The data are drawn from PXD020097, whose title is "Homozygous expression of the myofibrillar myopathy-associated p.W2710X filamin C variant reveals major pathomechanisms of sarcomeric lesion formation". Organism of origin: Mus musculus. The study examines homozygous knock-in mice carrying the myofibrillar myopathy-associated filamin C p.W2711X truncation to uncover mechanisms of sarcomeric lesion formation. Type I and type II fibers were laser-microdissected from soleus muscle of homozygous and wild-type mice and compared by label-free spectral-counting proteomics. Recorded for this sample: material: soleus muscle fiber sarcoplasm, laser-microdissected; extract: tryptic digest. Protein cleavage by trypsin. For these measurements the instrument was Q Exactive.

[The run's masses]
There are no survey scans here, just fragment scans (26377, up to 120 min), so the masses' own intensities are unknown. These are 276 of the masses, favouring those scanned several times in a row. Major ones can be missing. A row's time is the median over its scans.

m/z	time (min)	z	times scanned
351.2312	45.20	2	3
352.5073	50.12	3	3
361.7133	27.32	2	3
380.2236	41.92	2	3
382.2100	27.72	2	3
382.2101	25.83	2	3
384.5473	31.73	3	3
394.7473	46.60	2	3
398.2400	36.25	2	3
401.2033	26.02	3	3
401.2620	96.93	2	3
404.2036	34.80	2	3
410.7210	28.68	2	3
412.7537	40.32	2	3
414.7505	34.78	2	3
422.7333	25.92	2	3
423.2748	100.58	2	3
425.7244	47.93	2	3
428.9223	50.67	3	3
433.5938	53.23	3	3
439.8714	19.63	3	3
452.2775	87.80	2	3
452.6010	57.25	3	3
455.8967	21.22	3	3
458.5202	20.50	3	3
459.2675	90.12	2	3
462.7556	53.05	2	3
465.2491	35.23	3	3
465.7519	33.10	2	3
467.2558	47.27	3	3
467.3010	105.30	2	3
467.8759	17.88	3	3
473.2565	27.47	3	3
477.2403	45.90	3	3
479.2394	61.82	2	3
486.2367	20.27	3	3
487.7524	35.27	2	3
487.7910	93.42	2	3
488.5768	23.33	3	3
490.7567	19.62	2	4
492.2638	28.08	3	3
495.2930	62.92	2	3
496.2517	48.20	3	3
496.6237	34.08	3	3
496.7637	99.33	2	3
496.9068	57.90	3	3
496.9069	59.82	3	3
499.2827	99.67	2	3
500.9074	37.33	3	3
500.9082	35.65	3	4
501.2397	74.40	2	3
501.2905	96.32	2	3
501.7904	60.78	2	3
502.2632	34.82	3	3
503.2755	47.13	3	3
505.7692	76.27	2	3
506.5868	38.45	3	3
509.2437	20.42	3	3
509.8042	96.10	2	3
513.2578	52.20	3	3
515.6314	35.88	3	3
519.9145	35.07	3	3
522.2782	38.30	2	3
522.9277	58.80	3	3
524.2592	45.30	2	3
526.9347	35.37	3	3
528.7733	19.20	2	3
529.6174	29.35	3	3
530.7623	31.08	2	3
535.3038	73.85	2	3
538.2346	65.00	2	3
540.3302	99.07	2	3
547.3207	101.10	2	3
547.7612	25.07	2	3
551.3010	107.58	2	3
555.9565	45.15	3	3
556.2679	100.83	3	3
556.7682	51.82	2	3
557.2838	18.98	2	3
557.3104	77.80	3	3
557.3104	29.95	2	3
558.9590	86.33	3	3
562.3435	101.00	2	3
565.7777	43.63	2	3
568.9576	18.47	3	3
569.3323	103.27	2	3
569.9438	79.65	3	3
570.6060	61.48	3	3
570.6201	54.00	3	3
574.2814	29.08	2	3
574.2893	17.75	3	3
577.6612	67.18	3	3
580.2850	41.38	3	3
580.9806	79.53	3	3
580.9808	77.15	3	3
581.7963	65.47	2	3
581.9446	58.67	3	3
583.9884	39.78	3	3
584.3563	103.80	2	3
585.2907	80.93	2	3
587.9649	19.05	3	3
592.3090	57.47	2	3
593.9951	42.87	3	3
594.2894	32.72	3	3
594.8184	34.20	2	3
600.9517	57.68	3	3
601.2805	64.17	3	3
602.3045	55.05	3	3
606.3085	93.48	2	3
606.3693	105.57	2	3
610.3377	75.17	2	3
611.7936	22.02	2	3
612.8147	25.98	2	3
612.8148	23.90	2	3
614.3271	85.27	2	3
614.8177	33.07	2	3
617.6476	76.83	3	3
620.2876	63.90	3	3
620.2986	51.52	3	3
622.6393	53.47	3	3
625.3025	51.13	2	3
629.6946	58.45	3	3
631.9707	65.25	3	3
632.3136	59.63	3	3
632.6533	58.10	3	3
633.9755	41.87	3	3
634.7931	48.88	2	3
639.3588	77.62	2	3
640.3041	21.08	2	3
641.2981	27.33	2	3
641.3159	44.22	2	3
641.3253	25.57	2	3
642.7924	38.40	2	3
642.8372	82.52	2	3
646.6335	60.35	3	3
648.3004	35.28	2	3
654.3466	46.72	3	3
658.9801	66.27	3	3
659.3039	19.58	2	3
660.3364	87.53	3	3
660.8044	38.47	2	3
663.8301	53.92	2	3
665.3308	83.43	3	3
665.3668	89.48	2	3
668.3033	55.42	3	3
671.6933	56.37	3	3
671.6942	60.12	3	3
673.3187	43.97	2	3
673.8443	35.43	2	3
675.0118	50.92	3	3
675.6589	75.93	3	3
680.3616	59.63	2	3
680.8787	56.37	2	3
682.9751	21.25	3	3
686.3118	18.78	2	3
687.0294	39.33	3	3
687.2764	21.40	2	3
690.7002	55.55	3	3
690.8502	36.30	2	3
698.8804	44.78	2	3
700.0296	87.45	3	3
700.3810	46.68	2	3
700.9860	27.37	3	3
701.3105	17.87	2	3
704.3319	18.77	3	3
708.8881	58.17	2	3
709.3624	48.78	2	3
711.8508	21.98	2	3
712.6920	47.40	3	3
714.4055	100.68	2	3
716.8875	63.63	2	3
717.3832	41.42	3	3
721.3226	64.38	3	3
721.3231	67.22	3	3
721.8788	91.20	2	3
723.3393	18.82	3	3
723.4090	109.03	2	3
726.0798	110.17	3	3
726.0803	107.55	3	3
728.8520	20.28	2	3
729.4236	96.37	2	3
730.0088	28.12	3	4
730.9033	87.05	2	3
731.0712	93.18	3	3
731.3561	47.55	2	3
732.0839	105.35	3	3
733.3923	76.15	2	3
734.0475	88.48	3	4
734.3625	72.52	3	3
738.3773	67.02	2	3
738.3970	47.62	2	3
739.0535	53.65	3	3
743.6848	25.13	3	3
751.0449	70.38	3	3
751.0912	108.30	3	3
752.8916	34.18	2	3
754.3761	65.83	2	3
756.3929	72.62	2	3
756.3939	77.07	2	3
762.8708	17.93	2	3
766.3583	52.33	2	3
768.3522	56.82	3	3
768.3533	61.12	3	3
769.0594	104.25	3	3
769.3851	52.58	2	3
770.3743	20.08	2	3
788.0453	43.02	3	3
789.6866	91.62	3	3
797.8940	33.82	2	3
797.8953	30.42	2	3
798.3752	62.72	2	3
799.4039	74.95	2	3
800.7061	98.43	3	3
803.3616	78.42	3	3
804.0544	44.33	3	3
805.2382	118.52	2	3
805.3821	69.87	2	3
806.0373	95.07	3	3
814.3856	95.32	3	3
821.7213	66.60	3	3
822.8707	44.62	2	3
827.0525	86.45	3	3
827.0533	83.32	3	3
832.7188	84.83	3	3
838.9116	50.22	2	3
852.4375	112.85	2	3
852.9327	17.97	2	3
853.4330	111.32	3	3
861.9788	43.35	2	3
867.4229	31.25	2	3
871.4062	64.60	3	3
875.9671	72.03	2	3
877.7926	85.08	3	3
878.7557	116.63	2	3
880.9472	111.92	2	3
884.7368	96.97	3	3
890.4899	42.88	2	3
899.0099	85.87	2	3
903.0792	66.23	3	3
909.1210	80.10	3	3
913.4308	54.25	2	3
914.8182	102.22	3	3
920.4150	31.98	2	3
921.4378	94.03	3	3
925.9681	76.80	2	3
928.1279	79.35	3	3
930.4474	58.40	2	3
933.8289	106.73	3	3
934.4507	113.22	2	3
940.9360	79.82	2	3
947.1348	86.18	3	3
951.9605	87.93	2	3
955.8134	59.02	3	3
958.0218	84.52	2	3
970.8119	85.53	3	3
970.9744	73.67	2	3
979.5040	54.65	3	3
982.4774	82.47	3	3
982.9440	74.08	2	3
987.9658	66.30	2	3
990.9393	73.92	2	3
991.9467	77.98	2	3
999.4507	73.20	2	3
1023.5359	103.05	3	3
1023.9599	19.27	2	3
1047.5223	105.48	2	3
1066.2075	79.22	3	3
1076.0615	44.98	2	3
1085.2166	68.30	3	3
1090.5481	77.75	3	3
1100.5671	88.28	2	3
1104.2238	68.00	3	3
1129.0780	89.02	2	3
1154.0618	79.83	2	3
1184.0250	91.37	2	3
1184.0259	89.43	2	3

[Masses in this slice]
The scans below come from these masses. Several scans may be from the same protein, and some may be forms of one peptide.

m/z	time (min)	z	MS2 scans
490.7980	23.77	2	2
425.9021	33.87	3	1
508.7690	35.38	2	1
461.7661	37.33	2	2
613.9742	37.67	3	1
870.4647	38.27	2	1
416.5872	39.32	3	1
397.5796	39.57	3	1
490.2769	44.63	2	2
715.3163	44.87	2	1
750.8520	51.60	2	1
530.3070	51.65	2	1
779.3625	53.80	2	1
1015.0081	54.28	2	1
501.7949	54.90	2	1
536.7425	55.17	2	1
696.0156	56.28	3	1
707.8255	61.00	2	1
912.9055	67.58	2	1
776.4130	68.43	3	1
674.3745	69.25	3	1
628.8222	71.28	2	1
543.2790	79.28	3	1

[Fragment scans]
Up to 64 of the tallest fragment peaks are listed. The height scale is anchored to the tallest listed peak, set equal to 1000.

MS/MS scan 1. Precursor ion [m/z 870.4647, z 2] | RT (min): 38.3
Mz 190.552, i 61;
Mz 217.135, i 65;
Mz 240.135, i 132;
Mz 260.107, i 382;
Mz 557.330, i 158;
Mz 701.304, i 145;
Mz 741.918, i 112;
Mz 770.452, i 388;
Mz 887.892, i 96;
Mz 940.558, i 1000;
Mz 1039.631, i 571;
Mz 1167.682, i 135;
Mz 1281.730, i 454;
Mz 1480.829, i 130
Peak assignments: 557.330 -> y5, 770.452 -> y7, 940.558 -> y9, 1039.631 -> y10, 1167.682 -> y11, 1281.730 -> y12, 1480.829 -> y14, 260.107 -> b2, 701.304 -> b6
Best candidate: VC[+57.0215]AQNQVGIGRPAELK
Probability: 90%
Source protein: Titin (Ttn, A2ASS6)

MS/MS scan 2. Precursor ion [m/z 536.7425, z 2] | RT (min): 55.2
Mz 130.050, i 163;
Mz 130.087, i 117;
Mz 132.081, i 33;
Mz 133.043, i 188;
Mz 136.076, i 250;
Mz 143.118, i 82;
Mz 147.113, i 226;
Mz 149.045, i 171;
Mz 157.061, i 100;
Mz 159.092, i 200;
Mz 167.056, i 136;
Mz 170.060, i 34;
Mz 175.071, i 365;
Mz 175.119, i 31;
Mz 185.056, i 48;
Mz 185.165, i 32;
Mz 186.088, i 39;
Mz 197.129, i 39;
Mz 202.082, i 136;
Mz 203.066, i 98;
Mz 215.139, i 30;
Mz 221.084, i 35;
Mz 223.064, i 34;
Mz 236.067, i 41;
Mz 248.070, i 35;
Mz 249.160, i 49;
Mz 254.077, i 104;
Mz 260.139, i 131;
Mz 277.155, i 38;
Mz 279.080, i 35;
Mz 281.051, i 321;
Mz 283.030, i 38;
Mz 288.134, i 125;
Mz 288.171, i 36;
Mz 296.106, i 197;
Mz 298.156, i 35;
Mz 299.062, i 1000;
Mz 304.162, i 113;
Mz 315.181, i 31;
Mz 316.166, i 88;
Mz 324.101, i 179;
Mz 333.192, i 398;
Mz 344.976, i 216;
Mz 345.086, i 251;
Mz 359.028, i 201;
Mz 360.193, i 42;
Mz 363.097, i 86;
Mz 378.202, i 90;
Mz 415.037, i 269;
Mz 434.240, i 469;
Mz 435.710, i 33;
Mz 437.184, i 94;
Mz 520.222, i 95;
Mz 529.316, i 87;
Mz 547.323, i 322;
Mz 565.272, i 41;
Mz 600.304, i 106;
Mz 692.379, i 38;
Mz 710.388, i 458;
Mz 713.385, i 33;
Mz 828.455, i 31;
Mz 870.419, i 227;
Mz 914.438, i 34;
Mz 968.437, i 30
Peak assignments: 147.113 -> y1, 333.192 -> y2, 434.240 -> y3, 547.323 -> y4, 710.388 -> y5, 870.419 -> y6, 435.710 -> y6++, 203.066 -> b2, 363.097 -> b3, 130.087 -> y1-NH3, 315.181 -> y2-H2O, 316.166 -> y2-NH3, 529.316 -> y4-H2O, 692.379 -> y5-H2O, 185.056 -> b2-H2O, 345.086 -> b3-H2O, 175.071 -> a2, 197.129 -> int LT-H2O, 215.139 -> int LT, 248.070 -> int SC[+57.0215], 249.160 -> int YL-CO, 260.139 -> int TW-CO, 277.155 -> int YL, 288.134 -> int TW, 296.106 -> int C[+57.0215]Y-CO, 324.101 -> int C[+57.0215]Y, 360.193 -> int YLT-H2O, 378.202 -> int YLT, 437.184 -> int C[+57.0215]YL, 133.043 -> imm(C(cam)), 136.076 -> imm(Y), 159.092 -> imm(W)
Best candidate: DSC[+57.0215]YLTWK
Probability: 99%
Source protein: Titin (Ttn, A2ASS6)

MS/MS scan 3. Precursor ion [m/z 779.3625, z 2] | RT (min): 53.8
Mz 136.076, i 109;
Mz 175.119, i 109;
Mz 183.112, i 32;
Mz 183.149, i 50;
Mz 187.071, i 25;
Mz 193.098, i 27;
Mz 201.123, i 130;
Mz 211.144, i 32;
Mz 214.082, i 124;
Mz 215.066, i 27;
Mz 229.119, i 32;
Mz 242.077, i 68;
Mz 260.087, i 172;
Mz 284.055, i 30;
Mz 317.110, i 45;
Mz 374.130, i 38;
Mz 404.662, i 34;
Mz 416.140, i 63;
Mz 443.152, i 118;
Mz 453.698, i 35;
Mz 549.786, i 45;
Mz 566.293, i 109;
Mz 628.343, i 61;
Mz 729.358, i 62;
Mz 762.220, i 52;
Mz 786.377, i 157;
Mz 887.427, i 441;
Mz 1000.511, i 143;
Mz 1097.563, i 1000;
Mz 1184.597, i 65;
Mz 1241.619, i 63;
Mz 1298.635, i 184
Peak assignments: 175.119 -> y1, 566.293 -> y4, 729.358 -> y5, 786.377 -> y6, 887.427 -> y7, 1000.511 -> y8, 1097.563 -> y9, 1184.597 -> y10, 1241.619 -> y11, 1298.635 -> y12, 260.087 -> b2, 317.110 -> b3, 374.130 -> b4, 242.077 -> b2-H2O, 443.152 -> b5-H2O, 183.149 -> int PI-CO, 201.123 -> int VE-CO, 211.144 -> int PI, 229.119 -> int VE, 136.076 -> imm(Y)
Best candidate: [+57.0215]-SDGGSPITGYYVER
Probability: 65%
Could also be: SD[+57.0215]GGSPITGYYVER - 5%
Source protein: Titin (Ttn, A2ASS6), if the peptide is right

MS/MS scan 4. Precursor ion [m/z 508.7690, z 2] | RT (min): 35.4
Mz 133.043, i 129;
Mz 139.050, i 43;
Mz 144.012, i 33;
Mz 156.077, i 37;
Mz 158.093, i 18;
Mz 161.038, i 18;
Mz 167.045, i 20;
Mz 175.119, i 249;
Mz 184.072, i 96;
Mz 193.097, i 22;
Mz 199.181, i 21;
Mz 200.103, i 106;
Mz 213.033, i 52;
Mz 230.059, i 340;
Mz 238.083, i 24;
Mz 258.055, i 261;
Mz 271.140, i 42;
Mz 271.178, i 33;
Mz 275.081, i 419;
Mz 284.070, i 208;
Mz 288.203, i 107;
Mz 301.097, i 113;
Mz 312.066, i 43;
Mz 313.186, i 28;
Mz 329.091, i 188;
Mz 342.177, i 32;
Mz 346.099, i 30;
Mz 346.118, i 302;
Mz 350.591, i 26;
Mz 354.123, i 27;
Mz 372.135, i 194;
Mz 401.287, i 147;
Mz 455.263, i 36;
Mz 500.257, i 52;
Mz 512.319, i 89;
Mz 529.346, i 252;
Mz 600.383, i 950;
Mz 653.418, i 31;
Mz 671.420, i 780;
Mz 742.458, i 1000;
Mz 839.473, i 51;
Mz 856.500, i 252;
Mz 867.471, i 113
Peak assignments: 175.119 -> y1, 288.203 -> y2, 401.287 -> y3, 529.346 -> y4, 600.383 -> y5, 671.420 -> y6, 742.458 -> y7, 856.500 -> y8, 275.081 -> b2, 346.118 -> b3, 158.093 -> y1-NH3, 271.178 -> y2-NH3, 512.319 -> y4-NH3, 839.473 -> y8-NH3, 258.055 -> b2-NH3, 329.091 -> b3-NH3, 133.043 -> a1, 500.257 -> precursor-NH3++, 200.103 -> int AQ, 271.140 -> int AAQ, 313.186 -> int AQL, 342.177 -> int AAAQ
Best candidate: C[+57.0215]NAAAQLIR
Probability: 99%
Source protein: Titin (Ttn, A2ASS6)

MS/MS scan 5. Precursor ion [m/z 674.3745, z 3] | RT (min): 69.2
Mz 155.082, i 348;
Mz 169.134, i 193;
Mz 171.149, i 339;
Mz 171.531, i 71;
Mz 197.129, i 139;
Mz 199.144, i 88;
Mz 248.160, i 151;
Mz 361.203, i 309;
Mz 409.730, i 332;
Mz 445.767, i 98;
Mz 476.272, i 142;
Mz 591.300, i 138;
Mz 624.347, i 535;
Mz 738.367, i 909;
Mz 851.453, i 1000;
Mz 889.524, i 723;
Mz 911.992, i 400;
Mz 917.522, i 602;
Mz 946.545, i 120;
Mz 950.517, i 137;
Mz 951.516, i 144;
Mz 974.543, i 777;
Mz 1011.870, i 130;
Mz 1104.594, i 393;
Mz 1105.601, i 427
Peak assignments: 248.160 -> y2, 476.272 -> y4, 591.300 -> y5, 738.367 -> y6, 851.453 -> y7, 950.517 -> y8, 1104.594 -> y10, 911.992 -> y17++, 199.144 -> b2, 624.347 -> b6, 361.203 -> b7++, 409.730 -> b8++, 917.522 -> b9, 974.543 -> b10, 171.149 -> a2, 889.524 -> a9, 946.545 -> a10, 155.082 -> int PG, 169.134 -> int PV-CO, 197.129 -> int PV, 951.516 -> y8 13C, 1105.601 -> y10 13C
Best candidate: VVDRPGPPVGPVIFDEVTK
Probability: 99%
Source protein: Titin (Ttn, A2ASS6)

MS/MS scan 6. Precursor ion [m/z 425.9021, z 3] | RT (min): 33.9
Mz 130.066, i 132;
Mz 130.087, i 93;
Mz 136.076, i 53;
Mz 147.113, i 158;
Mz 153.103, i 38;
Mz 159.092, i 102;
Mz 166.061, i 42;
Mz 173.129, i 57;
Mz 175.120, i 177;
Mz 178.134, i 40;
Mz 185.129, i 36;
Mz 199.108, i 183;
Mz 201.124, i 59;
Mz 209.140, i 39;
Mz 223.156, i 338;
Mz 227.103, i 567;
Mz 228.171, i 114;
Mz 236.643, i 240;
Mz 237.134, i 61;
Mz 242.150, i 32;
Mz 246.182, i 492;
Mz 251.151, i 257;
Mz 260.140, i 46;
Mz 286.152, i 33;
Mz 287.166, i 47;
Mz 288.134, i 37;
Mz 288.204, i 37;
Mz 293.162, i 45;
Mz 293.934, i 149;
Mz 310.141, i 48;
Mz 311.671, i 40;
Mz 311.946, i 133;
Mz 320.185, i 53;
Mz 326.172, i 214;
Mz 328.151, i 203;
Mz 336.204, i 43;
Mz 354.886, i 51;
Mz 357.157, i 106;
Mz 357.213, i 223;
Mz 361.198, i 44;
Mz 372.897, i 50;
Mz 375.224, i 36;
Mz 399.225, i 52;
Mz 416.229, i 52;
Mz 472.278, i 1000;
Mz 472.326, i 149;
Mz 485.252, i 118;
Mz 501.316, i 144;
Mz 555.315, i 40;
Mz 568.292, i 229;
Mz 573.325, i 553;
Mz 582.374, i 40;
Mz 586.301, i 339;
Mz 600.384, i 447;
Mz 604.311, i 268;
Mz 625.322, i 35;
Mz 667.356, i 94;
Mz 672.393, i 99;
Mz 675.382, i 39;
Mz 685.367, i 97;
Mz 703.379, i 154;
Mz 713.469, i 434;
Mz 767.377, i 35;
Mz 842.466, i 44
Peak assignments: 147.113 -> y1, 246.182 -> y2, 375.224 -> y3, 472.278 -> y4, 236.643 -> y4++, 573.325 -> y5, 287.166 -> y5++, 672.393 -> y6, 416.229 -> b3, 604.311 -> b5, 703.379 -> b6, 130.087 -> y1-NH3, 228.171 -> y2-H2O, 357.213 -> y3-H2O, 555.315 -> y5-H2O, 842.466 -> y8-H2O, 485.252 -> b4-H2O, 586.301 -> b5-H2O, 685.367 -> b6-H2O, 675.382 -> a6, 173.129 -> int TV-CO, 199.108 -> int TP, 201.124 -> int TV, 227.103 -> int PE, 260.140 -> int TW-CO, 288.134 -> int TW, 310.141 -> int TPE-H2O, 326.172 -> int PEV, 328.151 -> int TPE, 399.225 -> int TVTP, 159.092 -> imm(W)
Best candidate: KTWSTVTPEVK
Probability: 99%
Source protein: Titin (Ttn, A2ASS6)

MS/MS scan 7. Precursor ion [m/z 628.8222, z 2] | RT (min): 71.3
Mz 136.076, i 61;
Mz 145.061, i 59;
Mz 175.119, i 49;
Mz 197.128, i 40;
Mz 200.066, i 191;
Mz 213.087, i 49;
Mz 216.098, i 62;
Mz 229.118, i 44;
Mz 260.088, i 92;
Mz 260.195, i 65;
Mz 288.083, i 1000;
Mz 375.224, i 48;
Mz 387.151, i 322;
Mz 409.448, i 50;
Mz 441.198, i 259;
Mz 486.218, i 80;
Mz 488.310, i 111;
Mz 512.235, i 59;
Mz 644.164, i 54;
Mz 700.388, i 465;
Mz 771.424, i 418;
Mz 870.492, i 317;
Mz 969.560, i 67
Peak assignments: 260.195 -> y2, 375.224 -> y3, 488.310 -> y4, 700.388 -> y6, 771.424 -> y7, 870.492 -> y8, 969.560 -> y9, 288.083 -> b2, 387.151 -> b3, 486.218 -> b4, 145.061 -> a1, 260.088 -> a2, 213.087 -> int PD, 229.118 -> int DL, 441.198 -> int PDLD
Best candidate: [+57.0215]-DDVVAPDLDLK
Probability: 70%
Source protein: Titin (Ttn, A2ASS6), if the peptide is right

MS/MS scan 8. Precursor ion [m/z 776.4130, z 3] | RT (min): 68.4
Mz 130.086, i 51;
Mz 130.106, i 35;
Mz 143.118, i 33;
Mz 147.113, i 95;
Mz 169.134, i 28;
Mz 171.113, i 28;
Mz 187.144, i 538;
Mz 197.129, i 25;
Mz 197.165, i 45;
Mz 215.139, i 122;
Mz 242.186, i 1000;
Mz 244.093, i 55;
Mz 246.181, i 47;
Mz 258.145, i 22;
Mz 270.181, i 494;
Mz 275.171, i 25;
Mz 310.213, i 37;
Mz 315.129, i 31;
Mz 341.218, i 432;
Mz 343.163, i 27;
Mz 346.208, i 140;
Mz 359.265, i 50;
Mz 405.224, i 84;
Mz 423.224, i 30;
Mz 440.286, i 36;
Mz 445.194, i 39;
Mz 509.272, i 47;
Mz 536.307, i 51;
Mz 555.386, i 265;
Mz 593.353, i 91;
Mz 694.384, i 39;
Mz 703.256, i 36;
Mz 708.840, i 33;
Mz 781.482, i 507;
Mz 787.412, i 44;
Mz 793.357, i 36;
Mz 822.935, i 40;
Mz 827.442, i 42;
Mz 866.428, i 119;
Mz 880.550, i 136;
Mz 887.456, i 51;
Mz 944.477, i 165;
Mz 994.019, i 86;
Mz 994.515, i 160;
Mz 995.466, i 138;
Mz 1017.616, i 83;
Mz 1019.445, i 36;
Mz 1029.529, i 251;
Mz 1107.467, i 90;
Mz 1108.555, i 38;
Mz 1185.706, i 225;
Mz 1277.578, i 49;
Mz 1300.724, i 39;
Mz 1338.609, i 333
Peak assignments: 147.113 -> y1, 246.181 -> y2, 359.265 -> y3, 555.386 -> y5, 781.482 -> y7, 880.550 -> y8, 1017.616 -> y9, 1185.706 -> y11, 593.353 -> y11++, 1300.724 -> y12, 694.384 -> y13++, 787.412 -> y15++, 822.935 -> y16++, 887.456 -> y17++, 944.477 -> y18++, 994.019 -> y19++, 1029.529 -> y20++, 270.181 -> b2, 341.218 -> b3, 440.286 -> b4, 130.086 -> y1-NH3, 242.186 -> a2, 143.118 -> int AV-CO, 169.134 -> int VP-CO, 171.113 -> int AV, 197.129 -> int VP, 244.093 -> int NE, 310.213 -> int PVL, 315.129 -> int NEA, 343.163 -> int VNE, 405.224 -> int PAHV, 423.224 -> int VPEP, 536.307 -> int PEPVL, 994.515 -> y19++ 13C
Best candidate: [+57.0215]-VLAVNEAGESDPAHVPEPVLVK
Probability: 70%
Source protein: Titin (Ttn, A2ASS6), if the peptide is right

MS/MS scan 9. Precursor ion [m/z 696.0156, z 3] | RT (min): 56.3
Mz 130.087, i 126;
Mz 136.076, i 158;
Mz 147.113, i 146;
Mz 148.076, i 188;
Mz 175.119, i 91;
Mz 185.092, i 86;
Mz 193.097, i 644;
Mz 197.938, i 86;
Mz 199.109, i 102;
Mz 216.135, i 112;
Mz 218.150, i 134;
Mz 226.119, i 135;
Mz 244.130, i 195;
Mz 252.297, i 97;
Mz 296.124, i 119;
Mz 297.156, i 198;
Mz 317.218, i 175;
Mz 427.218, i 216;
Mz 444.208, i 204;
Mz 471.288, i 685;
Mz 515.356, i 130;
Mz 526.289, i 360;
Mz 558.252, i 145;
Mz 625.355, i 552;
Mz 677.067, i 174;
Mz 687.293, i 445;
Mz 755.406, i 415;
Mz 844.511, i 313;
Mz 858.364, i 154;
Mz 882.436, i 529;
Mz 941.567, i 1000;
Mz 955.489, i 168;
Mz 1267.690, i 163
Peak assignments: 147.113 -> y1, 218.150 -> y2, 317.218 -> y3, 515.356 -> y5, 844.511 -> y8, 941.567 -> y9, 471.288 -> y9++, 244.130 -> b2, 444.208 -> b4, 558.252 -> b5, 687.293 -> b6, 858.364 -> b8, 130.087 -> y1-NH3, 1267.690 -> y13-H2O, 226.119 -> b2-H2O, 297.156 -> b3-H2O, 216.135 -> a2, 185.092 -> int PS, 199.109 -> int TP, 427.218 -> int PSEI, 526.289 -> int PSEIV, 625.355 -> int PSEIVV
Best candidate: [+57.0215]-VSAENENGEGTPSEIVVVAK
Probability: 75%
Source protein: Titin (Ttn, A2ASS6), if the peptide is right

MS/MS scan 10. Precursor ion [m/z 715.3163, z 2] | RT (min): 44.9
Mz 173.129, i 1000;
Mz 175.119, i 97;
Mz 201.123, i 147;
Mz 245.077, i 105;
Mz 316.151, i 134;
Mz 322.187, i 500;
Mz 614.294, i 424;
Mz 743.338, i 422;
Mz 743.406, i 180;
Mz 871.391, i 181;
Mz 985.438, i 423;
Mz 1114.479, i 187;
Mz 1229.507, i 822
Peak assignments: 175.119 -> y1, 322.187 -> y2, 614.294 -> y4, 743.338 -> y5, 871.391 -> y6, 985.438 -> y7, 1114.479 -> y8, 1229.507 -> y9, 201.123 -> b2, 316.151 -> b3, 173.129 -> a2, 245.077 -> int DE
Best candidate: SLDENQEYEFR
Probability: 99%
Source protein: Titin (Ttn, A2ASS6)

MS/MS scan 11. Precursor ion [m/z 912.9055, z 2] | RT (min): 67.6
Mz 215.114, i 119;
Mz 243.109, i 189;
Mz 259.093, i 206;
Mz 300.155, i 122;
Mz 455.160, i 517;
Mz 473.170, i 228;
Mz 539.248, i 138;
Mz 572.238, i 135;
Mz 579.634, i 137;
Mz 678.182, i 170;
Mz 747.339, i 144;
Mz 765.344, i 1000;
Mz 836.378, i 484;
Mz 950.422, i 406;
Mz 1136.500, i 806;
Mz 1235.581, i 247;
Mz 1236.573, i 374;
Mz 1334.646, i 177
Peak assignments: 539.248 -> y5, 765.344 -> y7, 836.378 -> y8, 950.422 -> y9, 1136.500 -> y10, 1235.581 -> y11, 1334.646 -> y12, 259.093 -> b2, 747.339 -> y7-H2O, 473.170 -> b4-H2O, 572.238 -> b5-H2O
Best candidate: EEMTVVWNAPEYDGGK
Probability: 99%
Source protein: Titin (Ttn, A2ASS6)

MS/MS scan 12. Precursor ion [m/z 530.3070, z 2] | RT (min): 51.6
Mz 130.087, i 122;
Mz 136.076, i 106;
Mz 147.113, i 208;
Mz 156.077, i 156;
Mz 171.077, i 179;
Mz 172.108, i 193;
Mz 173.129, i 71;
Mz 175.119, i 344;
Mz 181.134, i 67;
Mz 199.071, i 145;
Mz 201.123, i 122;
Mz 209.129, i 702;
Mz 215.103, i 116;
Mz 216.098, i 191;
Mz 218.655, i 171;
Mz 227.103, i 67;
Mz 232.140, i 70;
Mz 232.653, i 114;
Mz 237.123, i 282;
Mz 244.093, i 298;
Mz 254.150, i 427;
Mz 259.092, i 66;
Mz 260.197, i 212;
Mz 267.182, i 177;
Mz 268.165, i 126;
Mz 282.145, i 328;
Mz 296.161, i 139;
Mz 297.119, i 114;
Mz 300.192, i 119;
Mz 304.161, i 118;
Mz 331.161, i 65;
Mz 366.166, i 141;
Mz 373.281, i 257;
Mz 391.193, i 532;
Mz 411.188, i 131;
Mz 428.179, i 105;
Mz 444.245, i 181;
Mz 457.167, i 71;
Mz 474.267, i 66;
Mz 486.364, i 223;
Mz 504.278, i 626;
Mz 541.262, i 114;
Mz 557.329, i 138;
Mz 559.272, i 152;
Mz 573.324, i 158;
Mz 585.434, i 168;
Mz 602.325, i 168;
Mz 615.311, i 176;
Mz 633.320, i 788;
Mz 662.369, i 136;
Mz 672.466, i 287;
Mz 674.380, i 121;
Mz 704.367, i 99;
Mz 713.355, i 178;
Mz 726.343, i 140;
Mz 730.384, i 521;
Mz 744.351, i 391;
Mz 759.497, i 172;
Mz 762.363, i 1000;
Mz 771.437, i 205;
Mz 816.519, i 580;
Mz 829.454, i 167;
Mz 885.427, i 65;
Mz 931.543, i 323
Peak assignments: 147.113 -> y1, 260.197 -> y2, 373.281 -> y3, 486.364 -> y4, 585.434 -> y5, 672.466 -> y6, 759.497 -> y7, 816.519 -> y8, 931.543 -> y9, 244.093 -> b2, 130.087 -> y1-NH3, 457.167 -> b5-H2O, 216.098 -> a2, 300.192 -> int SVL, 331.161 -> int GSSV
Best candidate: [+57.0215]-ADGSSVLIIK
Probability: 85%
Source protein: Titin (Ttn, A2ASS6)

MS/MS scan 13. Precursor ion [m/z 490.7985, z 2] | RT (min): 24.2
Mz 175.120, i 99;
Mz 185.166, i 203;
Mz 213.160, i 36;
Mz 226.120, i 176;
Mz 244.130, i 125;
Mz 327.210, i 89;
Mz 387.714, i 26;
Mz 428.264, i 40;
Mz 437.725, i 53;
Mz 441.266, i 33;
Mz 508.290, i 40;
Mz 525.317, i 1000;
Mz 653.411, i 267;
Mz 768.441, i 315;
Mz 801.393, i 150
Peak assignments: 175.120 -> y1, 428.264 -> y4, 525.317 -> y5, 653.411 -> y6, 327.210 -> y6++, 768.441 -> y7, 441.266 -> y8++, 213.160 -> b2, 508.290 -> y5-NH3, 185.166 -> a2, 244.130 -> int DK
Best candidate: VLDKPGPVR
Probability: 99%
Source protein: Titin (Ttn, A2ASS6)

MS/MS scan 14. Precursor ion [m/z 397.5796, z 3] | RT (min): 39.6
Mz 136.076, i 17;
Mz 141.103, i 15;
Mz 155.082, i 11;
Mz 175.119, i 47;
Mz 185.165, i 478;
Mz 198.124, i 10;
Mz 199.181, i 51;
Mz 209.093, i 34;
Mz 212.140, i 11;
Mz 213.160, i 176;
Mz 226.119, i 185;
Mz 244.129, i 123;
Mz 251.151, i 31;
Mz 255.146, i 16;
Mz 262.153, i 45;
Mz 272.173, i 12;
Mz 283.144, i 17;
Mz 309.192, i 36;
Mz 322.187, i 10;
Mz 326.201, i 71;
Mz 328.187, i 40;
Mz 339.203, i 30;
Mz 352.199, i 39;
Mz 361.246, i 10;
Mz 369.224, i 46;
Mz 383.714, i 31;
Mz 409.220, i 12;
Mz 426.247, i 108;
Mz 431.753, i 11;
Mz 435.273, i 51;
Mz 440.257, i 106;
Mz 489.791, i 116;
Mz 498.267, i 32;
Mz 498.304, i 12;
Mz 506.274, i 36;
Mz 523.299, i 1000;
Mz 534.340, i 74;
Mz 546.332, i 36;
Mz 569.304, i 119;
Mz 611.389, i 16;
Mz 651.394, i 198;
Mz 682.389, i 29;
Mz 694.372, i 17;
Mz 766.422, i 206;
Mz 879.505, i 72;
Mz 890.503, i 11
Peak assignments: 175.119 -> y1, 272.173 -> y2, 369.224 -> y3, 426.247 -> y4, 523.299 -> y5, 262.153 -> y5++, 651.394 -> y6, 326.201 -> y6++, 766.422 -> y7, 383.714 -> y7++, 879.505 -> y8, 440.257 -> y8++, 489.791 -> y9++, 546.332 -> y10++, 213.160 -> b2, 255.146 -> y2-NH3, 352.199 -> y3-NH3, 409.220 -> y4-NH3, 506.274 -> y5-NH3, 185.165 -> a2, 155.082 -> int PG, 244.129 -> int DK, 328.187 -> int VLD
Best candidate: VLVLDKPGPPR
Probability: 99%
Source protein: Titin (Ttn, A2ASS6)

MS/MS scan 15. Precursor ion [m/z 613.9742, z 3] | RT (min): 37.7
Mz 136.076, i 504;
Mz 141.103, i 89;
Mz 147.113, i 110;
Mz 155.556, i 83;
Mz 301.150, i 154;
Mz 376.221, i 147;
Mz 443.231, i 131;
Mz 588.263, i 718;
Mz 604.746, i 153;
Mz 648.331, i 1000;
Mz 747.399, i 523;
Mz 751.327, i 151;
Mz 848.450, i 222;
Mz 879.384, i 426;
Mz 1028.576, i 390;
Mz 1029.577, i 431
Peak assignments: 147.113 -> y1, 376.221 -> y4, 648.331 -> y7, 747.399 -> y8, 848.450 -> y9, 301.150 -> b2, 588.263 -> b5, 751.327 -> b6, 879.384 -> b7, 136.076 -> imm(Y)
Best candidate: [+57.0215]-KDTGEYQLTVSNAAGTK
Probability: 70%
Source protein: Titin (Ttn, A2ASS6), if the peptide is right

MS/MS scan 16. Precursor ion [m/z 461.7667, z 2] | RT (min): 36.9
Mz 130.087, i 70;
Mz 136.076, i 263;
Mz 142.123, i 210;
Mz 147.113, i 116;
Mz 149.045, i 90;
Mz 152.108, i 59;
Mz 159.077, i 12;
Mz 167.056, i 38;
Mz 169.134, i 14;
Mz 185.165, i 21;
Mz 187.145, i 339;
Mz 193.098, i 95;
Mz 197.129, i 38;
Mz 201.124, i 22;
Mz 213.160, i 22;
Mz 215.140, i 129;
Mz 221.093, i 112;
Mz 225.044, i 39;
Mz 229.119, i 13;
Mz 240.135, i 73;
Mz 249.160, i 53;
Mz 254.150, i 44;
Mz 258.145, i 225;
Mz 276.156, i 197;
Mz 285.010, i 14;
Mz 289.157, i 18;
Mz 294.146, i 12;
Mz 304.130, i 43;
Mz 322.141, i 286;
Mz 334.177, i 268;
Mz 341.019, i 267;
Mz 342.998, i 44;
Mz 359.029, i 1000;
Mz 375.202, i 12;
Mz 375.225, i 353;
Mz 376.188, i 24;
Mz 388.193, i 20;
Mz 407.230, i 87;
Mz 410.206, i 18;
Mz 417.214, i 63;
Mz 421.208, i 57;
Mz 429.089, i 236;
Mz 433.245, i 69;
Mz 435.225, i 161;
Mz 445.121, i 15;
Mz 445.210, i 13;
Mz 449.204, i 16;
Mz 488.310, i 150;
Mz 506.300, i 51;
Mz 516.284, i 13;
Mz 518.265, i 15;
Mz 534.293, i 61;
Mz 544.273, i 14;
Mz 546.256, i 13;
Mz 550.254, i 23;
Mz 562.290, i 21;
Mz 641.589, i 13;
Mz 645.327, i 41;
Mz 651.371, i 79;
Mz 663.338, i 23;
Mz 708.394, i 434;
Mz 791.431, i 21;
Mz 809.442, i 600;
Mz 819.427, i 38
Peak assignments: 147.113 -> y1, 276.156 -> y2, 375.225 -> y3, 488.310 -> y4, 651.371 -> y5, 708.394 -> y6, 809.442 -> y7, 215.140 -> b2, 435.225 -> b4, 130.087 -> y1-NH3, 258.145 -> y2-H2O, 791.431 -> y7-H2O, 197.129 -> b2-H2O, 254.150 -> b3-H2O, 417.214 -> b4-H2O, 187.145 -> a2, 407.230 -> a4, 159.077 -> int TG, 185.165 -> int IV-CO, 193.098 -> int GY-CO, 201.124 -> int VE-CO, 213.160 -> int IV, 221.093 -> int GY, 229.119 -> int VE, 304.130 -> int TGY-H2O, 322.141 -> int TGY, 334.177 -> int GYI, 433.245 -> int GYIV, 136.076 -> imm(Y)
Best candidate: LTGYIVEK
Probability: 35%
Could also be: ITGYLVEK - 30%; ITGYIVEK - 30%
Source protein: Titin (Ttn, A2ASS6)

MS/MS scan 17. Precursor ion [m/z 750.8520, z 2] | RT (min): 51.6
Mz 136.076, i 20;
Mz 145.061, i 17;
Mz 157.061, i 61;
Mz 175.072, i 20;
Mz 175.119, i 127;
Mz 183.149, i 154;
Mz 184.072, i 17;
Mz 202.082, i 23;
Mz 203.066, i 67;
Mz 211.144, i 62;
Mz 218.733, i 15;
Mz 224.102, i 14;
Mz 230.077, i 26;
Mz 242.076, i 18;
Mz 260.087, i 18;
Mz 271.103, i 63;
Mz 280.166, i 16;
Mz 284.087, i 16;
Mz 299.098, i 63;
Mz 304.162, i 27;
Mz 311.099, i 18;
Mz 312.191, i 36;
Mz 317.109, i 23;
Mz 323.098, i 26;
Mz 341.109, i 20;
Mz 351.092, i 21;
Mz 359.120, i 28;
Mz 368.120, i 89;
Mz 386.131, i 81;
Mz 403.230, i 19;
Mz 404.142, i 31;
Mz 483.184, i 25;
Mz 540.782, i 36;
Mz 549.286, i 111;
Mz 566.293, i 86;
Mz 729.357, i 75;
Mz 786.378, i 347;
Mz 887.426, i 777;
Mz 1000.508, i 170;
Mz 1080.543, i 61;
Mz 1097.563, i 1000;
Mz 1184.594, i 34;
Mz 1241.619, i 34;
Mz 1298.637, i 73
Peak assignments: 175.119 -> y1, 304.162 -> y2, 403.230 -> y3, 566.293 -> y4, 729.357 -> y5, 786.378 -> y6, 887.426 -> y7, 1000.508 -> y8, 1097.563 -> y9, 549.286 -> y9++, 1184.594 -> y10, 1241.619 -> y11, 1298.637 -> y12, 203.066 -> b2, 260.087 -> b3, 317.109 -> b4, 404.142 -> b5, 1080.543 -> y9-NH3, 242.076 -> b3-H2O, 299.098 -> b4-H2O, 386.131 -> b5-H2O, 483.184 -> b6-H2O, 175.072 -> a2, 145.061 -> int GS, 183.149 -> int PI-CO, 184.072 -> int GGS-H2O, 202.082 -> int GGS, 211.144 -> int PI, 230.077 -> int DGG, 312.191 -> int PIT, 136.076 -> imm(Y)
Best candidate: SDGGSPITGYYVER
Probability: 99%
Source protein: Titin (Ttn, A2ASS6)

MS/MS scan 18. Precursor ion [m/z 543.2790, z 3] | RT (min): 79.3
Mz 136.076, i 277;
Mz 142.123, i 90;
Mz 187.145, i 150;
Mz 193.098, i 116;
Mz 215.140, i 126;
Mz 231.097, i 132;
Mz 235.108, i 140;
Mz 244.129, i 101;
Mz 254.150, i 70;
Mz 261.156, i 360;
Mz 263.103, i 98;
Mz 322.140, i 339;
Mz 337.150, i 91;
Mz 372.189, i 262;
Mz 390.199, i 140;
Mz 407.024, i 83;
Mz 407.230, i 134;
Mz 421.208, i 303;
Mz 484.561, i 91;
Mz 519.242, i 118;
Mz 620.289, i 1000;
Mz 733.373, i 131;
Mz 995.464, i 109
Peak assignments: 261.156 -> y2, 390.199 -> y3, 519.242 -> y4, 620.289 -> y5, 733.373 -> y6, 995.464 -> y8, 215.140 -> b2, 244.129 -> y2-NH3, 372.189 -> y3-H2O, 254.150 -> b3-H2O, 187.145 -> a2, 231.097 -> int TE, 235.108 -> int DF-CO, 263.103 -> int DF, 322.140 -> int TGY, 421.208 -> int TGYV, 136.076 -> imm(Y)
Best candidate: ITGYVVDFLTEENK
Probability: 99%
Source protein: Titin (Ttn, A2ASS6)

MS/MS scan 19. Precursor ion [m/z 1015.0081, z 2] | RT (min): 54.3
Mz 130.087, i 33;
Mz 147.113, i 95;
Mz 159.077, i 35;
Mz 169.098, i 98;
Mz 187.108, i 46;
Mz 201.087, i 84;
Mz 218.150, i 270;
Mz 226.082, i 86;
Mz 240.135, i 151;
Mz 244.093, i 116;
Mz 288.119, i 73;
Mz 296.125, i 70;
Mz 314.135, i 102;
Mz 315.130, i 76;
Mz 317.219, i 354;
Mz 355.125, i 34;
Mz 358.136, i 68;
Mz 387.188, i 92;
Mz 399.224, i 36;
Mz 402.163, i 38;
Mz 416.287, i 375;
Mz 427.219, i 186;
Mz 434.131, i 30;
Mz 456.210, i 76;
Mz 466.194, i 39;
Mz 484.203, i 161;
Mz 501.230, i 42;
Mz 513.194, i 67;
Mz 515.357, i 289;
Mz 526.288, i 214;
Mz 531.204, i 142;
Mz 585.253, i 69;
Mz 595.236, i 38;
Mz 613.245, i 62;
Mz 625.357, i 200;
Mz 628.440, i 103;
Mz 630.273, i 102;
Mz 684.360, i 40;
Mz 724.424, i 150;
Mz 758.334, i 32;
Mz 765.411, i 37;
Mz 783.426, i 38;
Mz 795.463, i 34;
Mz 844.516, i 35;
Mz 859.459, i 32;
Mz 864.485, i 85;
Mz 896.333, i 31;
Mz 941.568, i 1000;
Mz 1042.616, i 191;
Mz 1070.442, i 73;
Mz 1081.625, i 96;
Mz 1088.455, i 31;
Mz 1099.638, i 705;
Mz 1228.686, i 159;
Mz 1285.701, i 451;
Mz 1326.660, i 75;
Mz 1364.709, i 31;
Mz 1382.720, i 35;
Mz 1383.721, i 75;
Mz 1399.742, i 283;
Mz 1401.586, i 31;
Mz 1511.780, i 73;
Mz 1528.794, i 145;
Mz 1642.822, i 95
Peak assignments: 147.113 -> y1, 218.150 -> y2, 317.219 -> y3, 416.287 -> y4, 515.357 -> y5, 628.440 -> y6, 844.516 -> y8, 941.568 -> y9, 1042.616 -> y10, 1099.638 -> y11, 1228.686 -> y12, 1285.701 -> y13, 1399.742 -> y14, 1528.794 -> y15, 1642.822 -> y16, 187.108 -> b2, 387.188 -> b4, 501.230 -> b5, 630.273 -> b6, 1088.455 -> b11, 1401.586 -> b14, 130.087 -> y1-NH3, 1081.625 -> y11-H2O, 1382.720 -> y14-NH3, 169.098 -> b2-H2O, 240.135 -> b3-H2O, 484.203 -> b5-NH3, 613.245 -> b6-NH3, 1070.442 -> b11-H2O, 159.077 -> int SA, 201.087 -> int AE, 226.082 -> int EN-H2O, 244.093 -> int EN, 288.119 -> int SAE, 296.125 -> int PSE-H2O, 314.135 -> int PSE, 315.130 -> int AEN, 358.136 -> int NEN, 402.163 -> int SAEN, 427.219 -> int PSEI, 526.288 -> int PSEIV, 625.357 -> int PSEIVV
Best candidate: VSAENENGEGTPSEIVVVAK
Probability: 99%
Source protein: Titin (Ttn, A2ASS6)

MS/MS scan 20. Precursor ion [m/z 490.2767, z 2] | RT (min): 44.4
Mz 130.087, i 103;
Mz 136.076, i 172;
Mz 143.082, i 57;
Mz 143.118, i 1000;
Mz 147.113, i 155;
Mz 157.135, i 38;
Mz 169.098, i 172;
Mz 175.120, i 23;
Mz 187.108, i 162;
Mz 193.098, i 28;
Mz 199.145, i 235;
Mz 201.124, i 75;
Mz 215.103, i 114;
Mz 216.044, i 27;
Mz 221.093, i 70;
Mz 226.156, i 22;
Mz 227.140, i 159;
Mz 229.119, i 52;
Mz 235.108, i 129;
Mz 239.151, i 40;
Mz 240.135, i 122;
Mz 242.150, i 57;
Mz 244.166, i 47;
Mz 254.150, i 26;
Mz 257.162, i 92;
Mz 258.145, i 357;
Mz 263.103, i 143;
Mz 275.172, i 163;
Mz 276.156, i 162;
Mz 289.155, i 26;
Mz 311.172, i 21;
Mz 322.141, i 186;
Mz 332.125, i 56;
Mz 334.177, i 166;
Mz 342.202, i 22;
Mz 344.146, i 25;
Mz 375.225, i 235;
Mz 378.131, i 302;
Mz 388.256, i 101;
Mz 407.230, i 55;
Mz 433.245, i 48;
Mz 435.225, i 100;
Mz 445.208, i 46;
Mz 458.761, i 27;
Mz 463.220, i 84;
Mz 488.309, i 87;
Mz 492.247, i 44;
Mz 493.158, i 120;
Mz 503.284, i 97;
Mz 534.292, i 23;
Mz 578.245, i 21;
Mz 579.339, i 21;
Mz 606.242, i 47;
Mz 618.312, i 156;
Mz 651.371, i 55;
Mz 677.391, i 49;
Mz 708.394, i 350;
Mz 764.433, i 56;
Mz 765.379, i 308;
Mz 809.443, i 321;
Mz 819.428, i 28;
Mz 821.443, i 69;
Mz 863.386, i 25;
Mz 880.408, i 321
Peak assignments: 147.113 -> y1, 276.156 -> y2, 375.225 -> y3, 488.309 -> y4, 651.371 -> y5, 708.394 -> y6, 809.443 -> y7, 492.247 -> b4, 130.087 -> y1-NH3, 258.145 -> y2-H2O, 254.150 -> b2-H2O, 311.172 -> b3-H2O, 143.118 -> a1, 244.166 -> a2, 193.098 -> int GY-CO, 201.124 -> int VE-CO, 221.093 -> int GY, 229.119 -> int VE, 322.141 -> int TGY, 334.177 -> int GYI, 342.202 -> int IVE, 433.245 -> int GYIV, 435.225 -> int TGYI, 136.076 -> imm(Y)
Best candidate: [+57.0215]-LTGYIVEK
Probability: 30%
Could also be: [+57.0215]-ITGYLVEK - 30%; [+57.0215]-ITGYIVEK - 30%
Source protein: Titin (Ttn, A2ASS6)

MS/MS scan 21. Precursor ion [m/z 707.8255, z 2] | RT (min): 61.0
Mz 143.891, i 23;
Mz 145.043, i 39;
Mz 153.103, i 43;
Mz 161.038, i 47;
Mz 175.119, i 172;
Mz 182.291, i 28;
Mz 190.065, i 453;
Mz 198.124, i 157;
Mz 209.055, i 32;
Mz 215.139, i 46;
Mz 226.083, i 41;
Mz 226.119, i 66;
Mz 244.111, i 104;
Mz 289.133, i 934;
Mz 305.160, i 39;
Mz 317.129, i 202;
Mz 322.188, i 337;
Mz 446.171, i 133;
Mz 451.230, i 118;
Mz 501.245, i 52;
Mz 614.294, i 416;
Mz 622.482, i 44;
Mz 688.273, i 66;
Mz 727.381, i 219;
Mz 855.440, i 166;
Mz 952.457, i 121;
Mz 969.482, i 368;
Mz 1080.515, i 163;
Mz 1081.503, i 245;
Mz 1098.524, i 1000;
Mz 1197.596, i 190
Peak assignments: 175.119 -> y1, 322.188 -> y2, 451.230 -> y3, 614.294 -> y4, 727.381 -> y5, 855.440 -> y6, 969.482 -> y7, 1098.524 -> y8, 1197.596 -> y9, 317.129 -> b2, 446.171 -> b3, 688.273 -> b5, 305.160 -> y2-NH3, 952.457 -> y7-NH3, 1080.515 -> y8-H2O, 1081.503 -> y8-NH3, 190.065 -> a1, 289.133 -> a2
Best candidate: [+57.0215]-C[+57.0215]VENQIYEFR
Probability: 70%
Source protein: Titin (Ttn, A2ASS6), if the peptide is right

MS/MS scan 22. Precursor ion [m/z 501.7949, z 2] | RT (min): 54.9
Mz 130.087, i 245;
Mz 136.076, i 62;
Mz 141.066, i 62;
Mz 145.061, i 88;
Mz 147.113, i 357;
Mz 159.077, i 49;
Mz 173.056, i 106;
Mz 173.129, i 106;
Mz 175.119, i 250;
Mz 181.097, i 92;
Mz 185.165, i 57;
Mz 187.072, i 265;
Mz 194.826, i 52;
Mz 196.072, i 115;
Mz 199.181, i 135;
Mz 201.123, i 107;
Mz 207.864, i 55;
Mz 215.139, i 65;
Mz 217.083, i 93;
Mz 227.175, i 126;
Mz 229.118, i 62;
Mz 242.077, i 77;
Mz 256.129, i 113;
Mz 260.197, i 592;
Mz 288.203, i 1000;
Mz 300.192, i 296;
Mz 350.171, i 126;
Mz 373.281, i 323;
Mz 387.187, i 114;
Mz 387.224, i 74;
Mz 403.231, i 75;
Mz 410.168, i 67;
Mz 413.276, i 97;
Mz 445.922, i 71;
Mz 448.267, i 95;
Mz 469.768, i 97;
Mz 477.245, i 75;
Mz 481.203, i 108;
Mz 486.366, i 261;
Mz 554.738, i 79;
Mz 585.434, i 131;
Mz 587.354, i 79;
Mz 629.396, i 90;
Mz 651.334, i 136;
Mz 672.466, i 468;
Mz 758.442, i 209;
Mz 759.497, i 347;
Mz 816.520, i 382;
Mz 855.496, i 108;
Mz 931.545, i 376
Against scan 12, the neutral mass is about 57.02 Da lighter. The peaks in common include that scan's y2, y3, y4, y5, y6, y7, y8 and y9. Moved by the same mass: that scan's b2 to 187.072.
Peak assignments: 147.113 -> y1, 260.197 -> y2, 373.281 -> y3, 486.366 -> y4, 585.434 -> y5, 672.466 -> y6, 759.497 -> y7, 816.520 -> y8, 931.545 -> y9, 187.072 -> b2, 130.087 -> y1-NH3, 159.077 -> a2, 145.061 -> int GS, 173.056 -> int DG, 199.181 -> int LI-CO, 227.175 -> int LI, 300.192 -> int SVL, 387.224 -> int SSVL, 413.276 -> int SVLI
Best candidate: ADGSSVLIIK
Probability: 99%
Source protein: Titin (Ttn, A2ASS6)

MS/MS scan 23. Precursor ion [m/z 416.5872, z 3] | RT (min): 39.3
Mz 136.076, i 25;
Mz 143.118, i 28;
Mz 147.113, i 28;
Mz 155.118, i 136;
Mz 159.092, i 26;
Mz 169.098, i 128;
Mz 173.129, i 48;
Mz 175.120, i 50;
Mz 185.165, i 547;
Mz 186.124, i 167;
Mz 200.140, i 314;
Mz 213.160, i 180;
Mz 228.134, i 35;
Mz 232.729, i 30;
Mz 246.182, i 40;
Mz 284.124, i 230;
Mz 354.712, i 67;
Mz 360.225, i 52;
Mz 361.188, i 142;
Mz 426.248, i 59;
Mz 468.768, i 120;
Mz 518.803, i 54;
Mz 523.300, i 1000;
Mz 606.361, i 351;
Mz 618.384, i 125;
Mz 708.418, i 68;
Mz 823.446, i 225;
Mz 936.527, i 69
Compared with scan 14, the neutral mass is about 57.02 Da heavier. The peaks in common include that scan's b2, y1, y4 and y5. Moved by the same mass, divided by the ion's charge: that scan's y6 to 708.418, y6++ to 354.712, y7 to 823.446, y8 to 936.527, y8++ to 468.768.
Peak assignments: 175.120 -> y1, 426.248 -> y4, 523.300 -> y5, 708.418 -> y6, 354.712 -> y6++, 823.446 -> y7, 936.527 -> y8, 468.768 -> y8++, 213.160 -> b2, 185.165 -> a2
Best candidate: VLVLDK[+57.0215]PGPPR
Probability: 75%
Source protein: Titin (Ttn, A2ASS6), if the peptide is right

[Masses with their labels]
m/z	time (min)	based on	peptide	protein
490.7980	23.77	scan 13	VLDKPGPVR	Ttn
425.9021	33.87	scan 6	KTWSTVTPEVK	Ttn
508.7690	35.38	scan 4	C[+57.0215]NAAAQLIR	Ttn
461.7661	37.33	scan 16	LTGYIVEK (I or L uncertain)	Ttn
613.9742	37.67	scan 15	[+57.0215]-KDTGEYQLTVSNAAGTK (uncertain)	Ttn, if the peptide is right
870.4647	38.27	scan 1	VC[+57.0215]AQNQVGIGRPAELK	Ttn
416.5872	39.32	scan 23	VLVLDK[+57.0215]PGPPR (uncertain)	Ttn, if the peptide is right
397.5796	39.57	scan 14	VLVLDKPGPPR	Ttn
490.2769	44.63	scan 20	[+57.0215]-LTGYIVEK (I or L uncertain)	Ttn
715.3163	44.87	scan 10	SLDENQEYEFR	Ttn
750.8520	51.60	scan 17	SDGGSPITGYYVER	Ttn
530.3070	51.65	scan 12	[+57.0215]-ADGSSVLIIK	Ttn
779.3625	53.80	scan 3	[+57.0215]-SDGGSPITGYYVER (uncertain)	Ttn, if the peptide is right
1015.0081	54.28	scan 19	VSAENENGEGTPSEIVVVAK	Ttn
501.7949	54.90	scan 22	ADGSSVLIIK	Ttn
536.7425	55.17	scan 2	DSC[+57.0215]YLTWK	Ttn
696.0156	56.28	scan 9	[+57.0215]-VSAENENGEGTPSEIVVVAK (uncertain)	Ttn, if the peptide is right
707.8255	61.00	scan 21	[+57.0215]-C[+57.0215]VENQIYEFR (uncertain)	Ttn, if the peptide is right
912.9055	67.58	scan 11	EEMTVVWNAPEYDGGK	Ttn
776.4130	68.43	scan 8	[+57.0215]-VLAVNEAGESDPAHVPEPVLVK (uncertain)	Ttn, if the peptide is right
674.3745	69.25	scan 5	VVDRPGPPVGPVIFDEVTK	Ttn
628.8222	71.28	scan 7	[+57.0215]-DDVVAPDLDLK (uncertain)	Ttn, if the peptide is right
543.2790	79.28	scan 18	ITGYVVDFLTEENK	Ttn

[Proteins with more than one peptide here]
- Scans 1, 2, 4, 5, 6, 10, 11, 12, 13, 14, 16, 17, 18, 19, 20 and 22: 14 peptides of Titin (Ttn, A2ASS6). These scans cover residues 18697-18715, 19093-19103, 19113-19120, 19518-19531, 20082-20090, 20199-20214, 20340-20348, 20355-20381, 20532-20542, 20739-20748, 21308-21315, 21704-21717 and 21744-21763 of its 35213 residues. Scans 3, 7, 8, 9, 15, 21 and 23 may belong here too.